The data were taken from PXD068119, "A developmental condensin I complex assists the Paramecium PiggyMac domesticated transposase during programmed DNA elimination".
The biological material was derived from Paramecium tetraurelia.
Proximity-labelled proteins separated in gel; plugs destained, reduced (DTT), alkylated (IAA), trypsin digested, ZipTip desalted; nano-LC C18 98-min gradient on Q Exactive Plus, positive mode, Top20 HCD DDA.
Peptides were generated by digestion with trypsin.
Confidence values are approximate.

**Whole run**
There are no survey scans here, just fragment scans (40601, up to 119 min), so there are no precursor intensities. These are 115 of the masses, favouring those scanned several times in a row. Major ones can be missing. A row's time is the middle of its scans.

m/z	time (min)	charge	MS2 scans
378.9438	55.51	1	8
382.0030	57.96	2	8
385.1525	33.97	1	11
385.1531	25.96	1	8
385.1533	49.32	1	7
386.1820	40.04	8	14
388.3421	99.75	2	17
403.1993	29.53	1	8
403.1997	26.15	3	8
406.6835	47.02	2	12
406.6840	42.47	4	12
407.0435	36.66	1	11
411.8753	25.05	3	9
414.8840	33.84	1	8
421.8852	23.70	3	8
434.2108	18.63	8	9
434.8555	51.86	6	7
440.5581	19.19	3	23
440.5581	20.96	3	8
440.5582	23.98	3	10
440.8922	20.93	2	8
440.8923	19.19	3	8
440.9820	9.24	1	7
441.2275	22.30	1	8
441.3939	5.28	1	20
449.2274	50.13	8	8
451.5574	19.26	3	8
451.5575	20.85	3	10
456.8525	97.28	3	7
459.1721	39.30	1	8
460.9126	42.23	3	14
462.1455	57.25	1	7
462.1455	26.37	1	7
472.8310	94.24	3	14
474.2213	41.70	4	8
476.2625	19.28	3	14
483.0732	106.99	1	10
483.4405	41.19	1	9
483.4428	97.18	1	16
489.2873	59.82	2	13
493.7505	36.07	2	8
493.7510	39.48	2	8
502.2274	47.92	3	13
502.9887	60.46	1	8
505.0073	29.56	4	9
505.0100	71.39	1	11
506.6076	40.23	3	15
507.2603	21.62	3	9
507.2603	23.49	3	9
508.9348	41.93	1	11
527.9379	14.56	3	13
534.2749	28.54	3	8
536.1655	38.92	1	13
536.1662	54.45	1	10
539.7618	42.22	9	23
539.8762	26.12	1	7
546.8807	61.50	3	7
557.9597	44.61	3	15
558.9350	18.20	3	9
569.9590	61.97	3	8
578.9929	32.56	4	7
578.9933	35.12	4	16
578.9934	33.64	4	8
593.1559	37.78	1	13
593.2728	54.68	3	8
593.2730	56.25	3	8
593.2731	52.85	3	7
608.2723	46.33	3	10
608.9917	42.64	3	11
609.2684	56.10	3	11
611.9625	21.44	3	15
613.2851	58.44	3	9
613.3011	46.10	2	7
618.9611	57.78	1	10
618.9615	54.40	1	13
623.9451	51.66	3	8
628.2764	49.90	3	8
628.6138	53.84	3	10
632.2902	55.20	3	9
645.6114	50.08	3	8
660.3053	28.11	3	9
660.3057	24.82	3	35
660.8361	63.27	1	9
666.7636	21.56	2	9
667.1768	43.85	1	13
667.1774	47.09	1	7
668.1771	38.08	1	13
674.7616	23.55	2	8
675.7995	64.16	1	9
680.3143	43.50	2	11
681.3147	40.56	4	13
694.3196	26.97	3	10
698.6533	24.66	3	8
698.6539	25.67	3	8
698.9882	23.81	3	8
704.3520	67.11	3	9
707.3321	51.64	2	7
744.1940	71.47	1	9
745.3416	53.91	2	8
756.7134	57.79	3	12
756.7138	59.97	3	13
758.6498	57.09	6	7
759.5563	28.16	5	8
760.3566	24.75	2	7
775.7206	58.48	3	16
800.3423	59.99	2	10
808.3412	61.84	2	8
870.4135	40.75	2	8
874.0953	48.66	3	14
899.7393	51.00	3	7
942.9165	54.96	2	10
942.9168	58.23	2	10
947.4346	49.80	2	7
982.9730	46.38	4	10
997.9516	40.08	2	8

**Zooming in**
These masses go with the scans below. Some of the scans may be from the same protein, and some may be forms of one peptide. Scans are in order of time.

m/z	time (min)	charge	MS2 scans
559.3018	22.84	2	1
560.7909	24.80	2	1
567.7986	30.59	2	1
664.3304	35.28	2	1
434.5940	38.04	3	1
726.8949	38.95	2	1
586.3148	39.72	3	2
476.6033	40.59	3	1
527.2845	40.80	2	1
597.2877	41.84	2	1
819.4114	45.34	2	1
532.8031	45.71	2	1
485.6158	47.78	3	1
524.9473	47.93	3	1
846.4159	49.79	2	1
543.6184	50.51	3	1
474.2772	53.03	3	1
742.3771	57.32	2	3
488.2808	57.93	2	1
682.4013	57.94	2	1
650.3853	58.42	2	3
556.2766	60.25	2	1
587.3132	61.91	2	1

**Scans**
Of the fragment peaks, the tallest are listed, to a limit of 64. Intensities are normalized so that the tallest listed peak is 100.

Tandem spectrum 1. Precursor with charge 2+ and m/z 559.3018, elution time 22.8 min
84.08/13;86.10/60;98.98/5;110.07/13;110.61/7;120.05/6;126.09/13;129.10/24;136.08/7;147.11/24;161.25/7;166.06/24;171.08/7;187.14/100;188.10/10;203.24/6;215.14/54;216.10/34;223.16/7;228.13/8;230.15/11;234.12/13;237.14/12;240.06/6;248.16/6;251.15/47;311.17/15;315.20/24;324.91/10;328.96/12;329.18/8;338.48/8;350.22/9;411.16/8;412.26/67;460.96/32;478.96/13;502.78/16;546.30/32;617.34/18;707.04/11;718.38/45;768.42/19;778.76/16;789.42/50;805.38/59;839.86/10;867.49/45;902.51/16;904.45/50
Proposed sequence: unknown

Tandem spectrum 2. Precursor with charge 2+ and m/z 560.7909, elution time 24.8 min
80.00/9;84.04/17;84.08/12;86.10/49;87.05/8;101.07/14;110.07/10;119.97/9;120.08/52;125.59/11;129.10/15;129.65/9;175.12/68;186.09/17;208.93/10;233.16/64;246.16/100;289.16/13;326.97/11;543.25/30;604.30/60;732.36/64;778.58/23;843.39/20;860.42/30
Proposed sequence: LFQQSVENR (99%)
Peak annotations: 84.04 = immonium E-H2O, 86.10 = immonium L/I, 101.07 = immonium Q, 120.08 = immonium F, 175.12 = y1, 233.16 = a2, 289.16 = y2, 604.30 = b5, 732.36 = y6, 843.39 = y7-NH3, 860.42 = y7

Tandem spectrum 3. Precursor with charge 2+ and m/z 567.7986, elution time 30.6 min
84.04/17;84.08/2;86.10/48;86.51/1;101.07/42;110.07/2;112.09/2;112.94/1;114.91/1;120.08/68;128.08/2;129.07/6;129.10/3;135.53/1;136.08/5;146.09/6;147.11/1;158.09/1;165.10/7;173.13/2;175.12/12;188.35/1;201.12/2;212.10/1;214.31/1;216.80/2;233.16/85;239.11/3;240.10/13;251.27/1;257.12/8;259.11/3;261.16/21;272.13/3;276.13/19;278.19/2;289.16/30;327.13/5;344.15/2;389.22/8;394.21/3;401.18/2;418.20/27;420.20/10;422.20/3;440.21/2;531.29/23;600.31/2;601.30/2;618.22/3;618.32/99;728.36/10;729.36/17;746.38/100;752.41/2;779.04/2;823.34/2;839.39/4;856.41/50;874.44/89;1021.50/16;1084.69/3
Proposed sequence: LFQQSIENR (99%)
Peak annotations: 84.04 = immonium E-H2O, 86.10 = immonium L/I, 101.07 = immonium Q, 112.09 = immonium R-NH3, 120.08 = immonium F, 158.09 = y1-NH3, 173.13 = int. SI-CO, 175.12 = y1, 201.12 = int. SI, 233.16 = a2, 257.12 = int. QQ, 261.16 = b2, 272.13 = y2-NH3, 276.13 = int. FQ, 289.16 = y2, 344.15 = int. QQS, 389.22 = b3, 401.18 = y3-NH3, 418.20 = y3, 531.29 = y4, 600.31 = y5-H2O, 601.30 = y5-NH3, 618.32 = y5, 728.36 = y6-H2O, 729.36 = y6-NH3, 746.38 = y6, 874.44 = y7, 1021.50 = y8

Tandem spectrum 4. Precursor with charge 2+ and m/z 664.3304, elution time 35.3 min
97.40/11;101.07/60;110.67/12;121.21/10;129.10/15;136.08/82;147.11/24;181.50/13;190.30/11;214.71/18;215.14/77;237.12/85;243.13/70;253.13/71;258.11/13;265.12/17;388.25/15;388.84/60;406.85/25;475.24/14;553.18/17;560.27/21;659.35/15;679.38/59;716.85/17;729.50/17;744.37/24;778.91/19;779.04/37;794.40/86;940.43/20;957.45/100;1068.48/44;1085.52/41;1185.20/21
Proposed sequence: IEQYDYQQIK (99%)
Peak annotations: 101.07 = immonium Q, 129.10 = y1-H2O, 136.08 = immonium Y, 147.11 = y1, 215.14 = a2, 243.13 = b2, 258.11 = int. EQ, 388.25 = y3, 679.38 = y5, 794.40 = y6, 940.43 = y7-NH3, 957.45 = y7, 1068.48 = y8-NH3, 1085.52 = y8

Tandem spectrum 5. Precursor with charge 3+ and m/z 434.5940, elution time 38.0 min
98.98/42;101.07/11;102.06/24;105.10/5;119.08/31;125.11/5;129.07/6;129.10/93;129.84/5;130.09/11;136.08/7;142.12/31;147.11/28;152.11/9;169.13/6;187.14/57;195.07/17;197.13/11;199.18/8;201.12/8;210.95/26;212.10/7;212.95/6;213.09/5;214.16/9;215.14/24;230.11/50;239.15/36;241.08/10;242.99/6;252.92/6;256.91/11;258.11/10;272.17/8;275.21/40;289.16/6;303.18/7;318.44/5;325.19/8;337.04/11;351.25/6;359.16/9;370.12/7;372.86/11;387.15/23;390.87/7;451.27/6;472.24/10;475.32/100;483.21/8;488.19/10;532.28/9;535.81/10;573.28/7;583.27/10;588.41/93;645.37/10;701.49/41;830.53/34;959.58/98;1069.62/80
Proposed sequence: LTQEEILSLKK (99%)
Peak annotations: 101.07 = immonium Q, 102.06 = immonium E, 129.10 = y1-H2O, 130.09 = y1-NH3, 147.11 = y1, 187.14 = a2, 197.13 = b2-H2O, 201.12 = int. LS, 212.10 = int. TQ-H2O, 215.14 = b2, 230.11 = int. TQ, 258.11 = int. QE, 275.21 = y2, 325.19 = b3-H2O, 351.25 = y6(2+), 359.16 = int. TQE, 387.15 = int. QEE, 472.24 = b4, 475.32 = y4, 535.81 = y9-NH3(2+), 583.27 = b5-H2O, 588.41 = y5, 701.49 = y6, 830.53 = y7, 959.58 = y8, 1069.62 = y9-H2O

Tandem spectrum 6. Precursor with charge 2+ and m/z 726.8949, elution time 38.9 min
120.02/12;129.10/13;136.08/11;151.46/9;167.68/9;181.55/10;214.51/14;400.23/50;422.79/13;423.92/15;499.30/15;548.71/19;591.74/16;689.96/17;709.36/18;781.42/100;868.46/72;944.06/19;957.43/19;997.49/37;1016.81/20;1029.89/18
Proposed sequence: LTLQESPGQVPAGR (90%)
Peak annotations: 400.23 = y4, 499.30 = y5, 781.42 = y8, 868.46 = y9, 997.49 = y10

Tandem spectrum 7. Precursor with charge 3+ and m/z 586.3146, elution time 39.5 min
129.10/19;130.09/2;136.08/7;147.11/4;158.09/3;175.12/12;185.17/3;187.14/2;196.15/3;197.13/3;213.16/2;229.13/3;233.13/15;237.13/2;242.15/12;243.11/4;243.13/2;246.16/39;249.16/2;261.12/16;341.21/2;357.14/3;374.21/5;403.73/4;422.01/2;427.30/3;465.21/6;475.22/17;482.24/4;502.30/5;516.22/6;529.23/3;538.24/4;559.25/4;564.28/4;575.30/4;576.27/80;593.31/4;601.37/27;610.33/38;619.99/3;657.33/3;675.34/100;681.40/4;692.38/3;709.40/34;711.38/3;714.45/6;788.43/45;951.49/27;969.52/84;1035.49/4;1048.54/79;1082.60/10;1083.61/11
Proposed sequence: KVGPNNVPYIVTNDAR (99%)
Peak annotations: 136.08 = immonium Y, 158.09 = y1-NH3, 175.12 = y1, 185.17 = int. IV-CO, 197.13 = int. VP, 213.16 = int. IV, 229.13 = y2-NH3, 233.13 = int. PY-CO, 246.16 = y2, 261.12 = int. PY, 374.21 = int. PYI, 403.73 = b8(2+), 475.22 = y4, 576.27 = y5, 593.31 = b6-NH3, 610.33 = b6, 657.33 = y6-H2O, 675.34 = y6, 681.40 = a7, 709.40 = b7, 788.43 = y7, 951.49 = y8, 969.52 = b9, 1048.54 = y9, 1082.60 = b10, 1083.61 = b10 M+1

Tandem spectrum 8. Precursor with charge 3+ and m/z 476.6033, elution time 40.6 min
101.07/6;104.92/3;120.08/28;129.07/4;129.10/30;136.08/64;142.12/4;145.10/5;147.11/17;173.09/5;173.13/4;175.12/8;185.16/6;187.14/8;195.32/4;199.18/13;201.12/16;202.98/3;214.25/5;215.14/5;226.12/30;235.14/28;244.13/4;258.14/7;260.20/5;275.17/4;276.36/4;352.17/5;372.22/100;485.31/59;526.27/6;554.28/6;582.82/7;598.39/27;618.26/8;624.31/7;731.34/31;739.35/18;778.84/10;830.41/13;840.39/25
Proposed sequence: VC(cam)KDDLVILPQK (99%)
Peak annotations: 101.07 = immonium Q, 129.10 = y1-H2O, 147.11 = y1, 226.12 = int. PQ, 244.13 = int. KD, 258.14 = y2-NH3, 275.17 = y2, 372.22 = y3, 485.31 = y4, 598.39 = y5, 618.26 = b5, 731.34 = b6, 830.41 = b7

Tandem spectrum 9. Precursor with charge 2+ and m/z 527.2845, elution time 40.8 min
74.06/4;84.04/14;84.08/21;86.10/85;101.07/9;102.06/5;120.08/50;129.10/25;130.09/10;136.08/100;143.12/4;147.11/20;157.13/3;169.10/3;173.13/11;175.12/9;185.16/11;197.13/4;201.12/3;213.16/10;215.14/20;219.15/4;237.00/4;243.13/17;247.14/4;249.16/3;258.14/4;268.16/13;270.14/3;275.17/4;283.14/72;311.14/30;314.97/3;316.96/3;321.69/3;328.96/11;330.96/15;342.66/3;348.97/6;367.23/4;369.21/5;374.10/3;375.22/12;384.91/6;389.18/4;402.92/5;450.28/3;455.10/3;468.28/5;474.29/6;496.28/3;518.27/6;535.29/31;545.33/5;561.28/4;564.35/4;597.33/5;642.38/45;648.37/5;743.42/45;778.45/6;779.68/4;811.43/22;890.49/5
Proposed sequence: YFTPAVVEK (99%)
Peak annotations: 74.06 = immonium T, 84.04 = immonium E-H2O, 84.08 = immonium K-NH3, 102.06 = immonium E, 120.08 = immonium F, 129.10 = y1-H2O, 130.09 = y1-NH3, 136.08 = immonium Y, 147.11 = y1, 169.10 = int. PA, 258.14 = y2-H2O, 268.16 = int. PAV, 283.14 = a2, 311.14 = b2, 321.69 = y6(2+), 367.23 = int. PAVV, 369.21 = int. TPAV, 375.22 = y3, 474.29 = y4, 496.28 = int. PAVVE, 545.33 = y5, 642.38 = y6, 743.42 = y7

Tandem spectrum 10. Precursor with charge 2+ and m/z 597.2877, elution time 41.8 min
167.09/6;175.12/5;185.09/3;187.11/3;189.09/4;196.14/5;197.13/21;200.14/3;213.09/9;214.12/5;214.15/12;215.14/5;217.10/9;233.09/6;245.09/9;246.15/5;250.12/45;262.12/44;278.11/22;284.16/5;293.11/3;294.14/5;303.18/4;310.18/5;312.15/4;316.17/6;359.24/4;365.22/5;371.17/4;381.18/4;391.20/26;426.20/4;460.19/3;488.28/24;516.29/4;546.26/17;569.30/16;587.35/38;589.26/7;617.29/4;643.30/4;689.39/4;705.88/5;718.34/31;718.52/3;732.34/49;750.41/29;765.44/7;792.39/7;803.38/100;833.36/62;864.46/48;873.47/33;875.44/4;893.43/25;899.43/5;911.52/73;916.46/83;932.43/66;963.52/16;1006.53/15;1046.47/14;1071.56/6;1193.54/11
Proposed sequence: NYLAWNEQR (99%)
Peak annotations: 175.12 = y1, 250.12 = a2, 278.11 = b2, 303.18 = y2, 391.20 = b3, 546.26 = y4, 732.34 = y5, 803.38 = y6, 899.43 = y7-NH3, 916.46 = y7
Likely also present: FNVDTSGYYK/2 at m/z 597.28, with 262.12 = b2, 310.18 = y2, 617.29 = y5, 718.34 = y6, 833.36 = y7, 932.43 = y8, 1046.47 = y9

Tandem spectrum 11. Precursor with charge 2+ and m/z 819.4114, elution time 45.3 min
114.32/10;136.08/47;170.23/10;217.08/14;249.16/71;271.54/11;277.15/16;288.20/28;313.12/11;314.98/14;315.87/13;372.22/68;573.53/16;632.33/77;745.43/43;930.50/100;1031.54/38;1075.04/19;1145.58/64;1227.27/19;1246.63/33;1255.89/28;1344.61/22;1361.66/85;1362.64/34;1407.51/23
Proposed sequence: IYDTNTGQISQELR (99%)
Peak annotations: 136.08 = immonium Y, 217.08 = int. DT, 249.16 = a2, 277.15 = b2, 288.20 = y2, 632.33 = y5, 745.43 = y6, 930.50 = y8, 1031.54 = y9, 1145.58 = y10, 1246.63 = y11, 1361.66 = y12

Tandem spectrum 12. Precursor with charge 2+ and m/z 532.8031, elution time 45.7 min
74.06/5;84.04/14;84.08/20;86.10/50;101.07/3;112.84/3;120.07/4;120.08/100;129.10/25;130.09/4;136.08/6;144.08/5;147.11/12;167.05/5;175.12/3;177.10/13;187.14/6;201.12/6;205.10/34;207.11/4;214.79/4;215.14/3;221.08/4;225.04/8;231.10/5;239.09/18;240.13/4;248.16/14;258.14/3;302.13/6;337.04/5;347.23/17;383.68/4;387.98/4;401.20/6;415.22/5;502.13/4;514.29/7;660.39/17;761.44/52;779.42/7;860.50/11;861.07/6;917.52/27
Proposed sequence: FGVTEAIVTK (99%)
Peak annotations: 74.06 = immonium T, 84.04 = immonium E-H2O, 84.08 = immonium K-NH3, 86.10 = immonium L/I, 120.08 = immonium F, 129.10 = y1-H2O, 130.09 = y1-NH3, 147.11 = y1, 177.10 = a2, 201.12 = int. VT, 205.10 = b2, 231.10 = int. TE, 240.13 = int. GVT-H2O, 248.16 = y2, 258.14 = int. GVT, 302.13 = int. TEA, 347.23 = y3, 401.20 = int. VTEA, 660.39 = y6, 761.44 = y7, 860.50 = y8, 917.52 = y9

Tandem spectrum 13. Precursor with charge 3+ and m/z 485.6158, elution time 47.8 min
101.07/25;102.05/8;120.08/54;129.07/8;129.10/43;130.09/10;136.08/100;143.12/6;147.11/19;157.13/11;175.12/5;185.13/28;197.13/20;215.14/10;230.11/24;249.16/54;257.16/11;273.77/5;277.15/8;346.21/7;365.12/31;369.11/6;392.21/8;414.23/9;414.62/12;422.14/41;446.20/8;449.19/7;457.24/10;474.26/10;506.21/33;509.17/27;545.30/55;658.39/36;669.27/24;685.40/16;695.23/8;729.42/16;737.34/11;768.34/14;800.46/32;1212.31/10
Proposed sequence: LATQIQAALAQQAK (99%)
Peak annotations: 101.07 = immonium Q, 129.10 = y1-H2O, 130.09 = y1-NH3, 147.11 = y1, 157.13 = a2, 185.13 = b2, 346.21 = y3, 414.23 = b4, 457.24 = y4-NH3, 474.26 = y4, 545.30 = y5, 658.39 = y6, 729.42 = y7, 800.46 = y8

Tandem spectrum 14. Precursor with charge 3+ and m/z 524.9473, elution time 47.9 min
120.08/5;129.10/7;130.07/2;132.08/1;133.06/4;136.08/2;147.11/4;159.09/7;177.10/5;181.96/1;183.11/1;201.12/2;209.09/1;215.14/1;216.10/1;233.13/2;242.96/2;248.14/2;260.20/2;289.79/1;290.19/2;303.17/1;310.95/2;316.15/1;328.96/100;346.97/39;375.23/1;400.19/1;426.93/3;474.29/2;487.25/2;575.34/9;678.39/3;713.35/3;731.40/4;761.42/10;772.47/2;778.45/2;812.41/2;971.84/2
Proposed sequence: AKGETPEVWTVDLK (99%)
Peak annotations: 120.08 = b3-H2O(2+), 129.10 = y1-H2O, 147.11 = y1, 159.09 = immonium W, 183.11 = b2-NH3, 260.20 = y2, 375.23 = y3, 474.29 = y4, 487.25 = b5, 575.34 = y5, 713.35 = b7, 761.42 = y6, 812.41 = b8

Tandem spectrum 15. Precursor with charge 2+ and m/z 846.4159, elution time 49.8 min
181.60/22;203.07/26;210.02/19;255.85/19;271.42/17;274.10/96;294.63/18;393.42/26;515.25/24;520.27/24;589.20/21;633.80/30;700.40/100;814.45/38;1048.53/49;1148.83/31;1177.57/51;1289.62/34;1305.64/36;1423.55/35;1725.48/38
Proposed sequence: SDALQESFNPSQIQK (99%)
Peak annotations: 203.07 = b2, 274.10 = b3, 515.25 = b5, 700.40 = y6, 814.45 = y7, 1048.53 = y9, 1177.57 = y10, 1305.64 = y11

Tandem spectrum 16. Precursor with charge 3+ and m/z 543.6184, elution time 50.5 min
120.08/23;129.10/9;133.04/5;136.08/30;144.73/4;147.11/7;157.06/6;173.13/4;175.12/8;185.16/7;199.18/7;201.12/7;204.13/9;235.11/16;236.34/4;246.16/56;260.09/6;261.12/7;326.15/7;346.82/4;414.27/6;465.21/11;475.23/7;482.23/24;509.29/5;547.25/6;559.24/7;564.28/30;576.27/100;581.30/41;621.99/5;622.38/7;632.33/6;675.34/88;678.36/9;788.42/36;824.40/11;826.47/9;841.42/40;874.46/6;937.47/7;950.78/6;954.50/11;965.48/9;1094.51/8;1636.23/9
Relative to scan 7, this peptide measures about 128.09 Da lighter. Recurring here: that scan's y1, y2, y4, y5, y6 and y7. Moved by the same mass: that scan's b6 to 482.23 (b5 here), b7 to 581.30 (b6 here), b9 to 841.42 (b8 here), b10 to 954.50 (b9 here).
Proposed sequence: VGPNNVPYIVTNDAR (99%)
Peak annotations: 129.10 = a2, 136.08 = immonium Y, 173.13 = int. VT-CO, 175.12 = y1, 201.12 = int. VT, 246.16 = y2, 261.12 = int. PY, 326.15 = int. PNN, 465.21 = b5-NH3, 475.23 = y4, 482.23 = b5, 559.24 = y5-NH3, 564.28 = b6-NH3, 576.27 = y5, 581.30 = b6, 675.34 = y6, 678.36 = b7, 788.42 = y7, 824.40 = b8-NH3, 841.42 = b8, 937.47 = b9-NH3, 954.50 = b9

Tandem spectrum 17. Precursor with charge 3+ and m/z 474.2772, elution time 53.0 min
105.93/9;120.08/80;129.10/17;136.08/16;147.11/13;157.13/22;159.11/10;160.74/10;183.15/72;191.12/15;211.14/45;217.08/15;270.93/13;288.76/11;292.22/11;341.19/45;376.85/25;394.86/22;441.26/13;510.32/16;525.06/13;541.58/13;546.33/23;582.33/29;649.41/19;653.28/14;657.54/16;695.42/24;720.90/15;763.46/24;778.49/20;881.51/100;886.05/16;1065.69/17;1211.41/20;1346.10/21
Proposed sequence: ESIPLSVILQH(cam)K (90%)
Peak annotations: 129.10 = y1-H2O, 147.11 = y1, 217.08 = b2, 341.19 = y2, 441.26 = y7(2+), 546.33 = y9(2+), 582.33 = y4, 695.42 = y5, 881.51 = y7

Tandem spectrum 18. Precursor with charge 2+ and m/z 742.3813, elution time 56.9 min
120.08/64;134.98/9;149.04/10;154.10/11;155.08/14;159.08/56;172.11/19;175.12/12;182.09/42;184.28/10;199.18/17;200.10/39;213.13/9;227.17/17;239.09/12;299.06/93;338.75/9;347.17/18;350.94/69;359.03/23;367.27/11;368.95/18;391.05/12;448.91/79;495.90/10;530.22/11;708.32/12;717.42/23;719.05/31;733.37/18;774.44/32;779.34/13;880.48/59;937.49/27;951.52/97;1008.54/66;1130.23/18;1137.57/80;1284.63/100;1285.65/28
Proposed sequence: unidentified

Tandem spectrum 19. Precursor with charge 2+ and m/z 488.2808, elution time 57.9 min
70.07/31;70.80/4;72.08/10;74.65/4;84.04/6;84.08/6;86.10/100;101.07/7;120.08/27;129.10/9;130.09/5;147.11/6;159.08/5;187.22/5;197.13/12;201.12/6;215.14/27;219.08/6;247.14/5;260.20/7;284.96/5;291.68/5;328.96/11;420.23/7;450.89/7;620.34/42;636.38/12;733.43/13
Proposed sequence: ELLSIC(cam)LK (90%)
Peak annotations: 84.04 = immonium E-H2O, 84.08 = immonium K-NH3, 86.10 = immonium L/I, 129.10 = y1-H2O, 130.09 = y1-NH3, 147.11 = y1, 201.12 = int. LS, 215.14 = a2, 260.20 = y2, 420.23 = y3, 620.34 = y5, 733.43 = y6

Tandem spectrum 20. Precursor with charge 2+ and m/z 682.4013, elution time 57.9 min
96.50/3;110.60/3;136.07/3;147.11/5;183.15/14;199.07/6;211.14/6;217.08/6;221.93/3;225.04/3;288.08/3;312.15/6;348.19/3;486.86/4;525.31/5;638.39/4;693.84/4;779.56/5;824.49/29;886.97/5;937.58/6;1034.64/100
Relative to scan 17, the neutral mass is about 57.02 Da lighter. The peaks in common include scan 17's b2 and y1. Moved by the same mass: that scan's y4 to 525.31, y5 to 638.39, y7 to 824.49.
Proposed sequence: ESIPLSVILQHK (99%)
Peak annotations: 147.11 = y1, 183.15 = int. IP-CO, 199.07 = b2-H2O, 211.14 = int. IP, 217.08 = b2, 312.15 = b3-H2O, 525.31 = y4, 638.39 = y5, 824.49 = y7, 937.58 = y8, 1034.64 = y9

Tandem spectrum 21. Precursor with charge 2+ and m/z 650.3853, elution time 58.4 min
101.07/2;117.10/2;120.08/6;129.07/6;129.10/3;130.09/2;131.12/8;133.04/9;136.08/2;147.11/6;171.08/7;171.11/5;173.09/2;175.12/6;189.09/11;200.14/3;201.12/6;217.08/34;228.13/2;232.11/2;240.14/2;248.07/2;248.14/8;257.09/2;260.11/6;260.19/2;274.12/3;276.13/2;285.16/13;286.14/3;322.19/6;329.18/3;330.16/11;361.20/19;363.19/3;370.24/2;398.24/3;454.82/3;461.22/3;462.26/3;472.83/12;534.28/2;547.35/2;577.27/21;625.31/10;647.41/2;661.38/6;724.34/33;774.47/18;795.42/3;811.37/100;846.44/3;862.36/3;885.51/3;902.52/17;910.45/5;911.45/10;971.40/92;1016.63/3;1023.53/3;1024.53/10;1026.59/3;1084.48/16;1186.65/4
Proposed sequence: IGNLQLNSLSIK (90%)
Peak annotations: 101.07 = immonium Q, 129.10 = y1-H2O, 130.09 = y1-NH3, 147.11 = y1, 171.11 = b2, 260.19 = y2, 285.16 = b3, 322.19 = y6-H2O(2+), 370.24 = a4, 398.24 = b4, 547.35 = y5, 661.38 = y6, 774.47 = y7, 885.51 = y8-NH3, 902.52 = y8, 1023.53 = b10-NH3
Likely also present: TDLC(cam)SFSEWR/2 at m/z 650.79, with 175.12 = y1, 217.08 = b2, 330.16 = b3, 361.20 = y2, 577.27 = y4, 724.34 = y5, 811.37 = y6, 971.40 = y7, 1084.48 = y8

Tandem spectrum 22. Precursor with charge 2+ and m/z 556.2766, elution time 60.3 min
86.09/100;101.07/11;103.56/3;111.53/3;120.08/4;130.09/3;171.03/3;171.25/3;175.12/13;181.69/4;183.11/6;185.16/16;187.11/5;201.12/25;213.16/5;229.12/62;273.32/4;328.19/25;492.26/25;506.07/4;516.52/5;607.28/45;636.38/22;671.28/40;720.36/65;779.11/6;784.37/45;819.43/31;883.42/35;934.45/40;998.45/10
Proposed sequence: IDVLDSFM(ox)R (99%)
Peak annotations: 86.09 = immonium L/I, 120.08 = immonium F, 175.12 = y1, 185.16 = int. VL-CO, 201.12 = a2, 213.16 = int. VL, 229.12 = b2, 328.19 = b3, 492.26 = y4-CH4SO, 607.28 = y5-CH4SO, 671.28 = y5, 720.36 = y6-CH4SO, 784.37 = y6, 819.43 = y7-CH4SO, 883.42 = y7, 998.45 = y8

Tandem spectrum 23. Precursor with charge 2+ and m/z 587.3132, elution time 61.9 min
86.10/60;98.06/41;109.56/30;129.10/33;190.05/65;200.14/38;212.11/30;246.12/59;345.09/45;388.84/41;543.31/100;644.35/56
Proposed sequence: (ac)-M(ox)QVLTPADLK (60%)
Peak annotations: 86.10 = immonium L/I, 129.10 = y1-H2O, 190.05 = b1, 543.31 = y5, 644.35 = y6

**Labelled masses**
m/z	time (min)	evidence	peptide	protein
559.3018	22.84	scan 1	not assigned	-
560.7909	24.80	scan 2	LFQQSVENR	Uncharacterized protein (A0DRI6)
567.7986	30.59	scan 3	LFQQSIENR	a variant or close relative of Uncharacterized protein (A0DRI6)
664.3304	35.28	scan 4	IEQYDYQQIK	UBA2
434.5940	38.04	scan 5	LTQEEILSLKK	tRNA (adenine(58)-N(1))-methyltransferase non-catalytic subunit TRM6 (A0CWC0)
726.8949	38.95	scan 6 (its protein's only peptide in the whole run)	LTLQESPGQVPAGR	DNA replication licensing factor MCM2 (A0BNH6) (rests on one peptide)
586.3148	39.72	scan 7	KVGPNNVPYIVTNDAR	40S ribosomal protein S4 (A0BDD1)
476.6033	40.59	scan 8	VC(cam)KDDLVILPQK	60S ribosomal export protein NMD3 (A0EA85)
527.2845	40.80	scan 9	YFTPAVVEK	Arginine kinase (A0DIA0)
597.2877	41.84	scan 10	NYLAWNEQR	Uncharacterized protein (A0DRI6)
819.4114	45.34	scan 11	IYDTNTGQISQELR	Uncharacterized protein (A0E2Q2)
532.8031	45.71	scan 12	FGVTEAIVTK	Arginine kinase (A0DIA0)
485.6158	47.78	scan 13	LATQIQAALAQQAK	Uncharacterized protein (A0DRI6)
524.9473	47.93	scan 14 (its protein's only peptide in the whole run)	AKGETPEVWTVDLK	SCP2 domain-containing protein (A0EA54) (rests on one peptide)
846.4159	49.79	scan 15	SDALQESFNPSQIQK	EF-hand domain-containing protein (A0DK56)
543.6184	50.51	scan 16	VGPNNVPYIVTNDAR	40S ribosomal protein S4 (A0BDD1)
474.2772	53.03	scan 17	ESIPLSVILQH(cam)K	40S ribosomal protein S4 (A0BDD1)
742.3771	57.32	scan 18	not assigned	-
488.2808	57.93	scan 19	ELLSIC(cam)LK	60S ribosomal export protein NMD3 (A0EA85)
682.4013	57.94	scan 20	ESIPLSVILQHK	40S ribosomal protein S4 (A0BDD1)
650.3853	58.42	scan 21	IGNLQLNSLSIK	CAP-Gly domain-containing protein (A0EB06)
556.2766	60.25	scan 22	IDVLDSFM(ox)R	tRNA (adenine(58)-N(1))-methyltransferase non-catalytic subunit TRM6 (A0CWC0)
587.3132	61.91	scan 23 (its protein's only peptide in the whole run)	(ac)-M(ox)QVLTPADLK (uncertain)	Glutaredoxin domain-containing protein (A0EIB7), if the peptide is right (rests on one peptide)

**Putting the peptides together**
- Scans 2, 3, 10 and 13: 4 peptides of Uncharacterized protein (GSPATT00019370001, A0DRI6) or of its close relatives.
- Scans 5 and 22: 2 peptides of tRNA (adenine(58)-N(1))-methyltransferase non-catalytic subunit TRM6 (GSPATT00001289001, A0CWC0). These scans cover residues 100-110 and 321-329 of its 358 residues.
- Scans 7, 16, 17 and 20: 3 peptides of 40S ribosomal protein S4 (GSPATT00027576001, A0BDD1). These scans cover residues 67-78 and 159-174 of its 292 residues.
- Scans 8 and 19: 2 peptides of 60S ribosomal export protein NMD3 (GSPATT00024934001, A0EA85). These scans cover residues 74-81 and 245-256 of its 537 residues.
- Scans 9 and 12: 2 peptides of Arginine kinase (GSPATT00017139001, A0DIA0). These scans cover residues 44-52 and 355-364 of its 392 residues.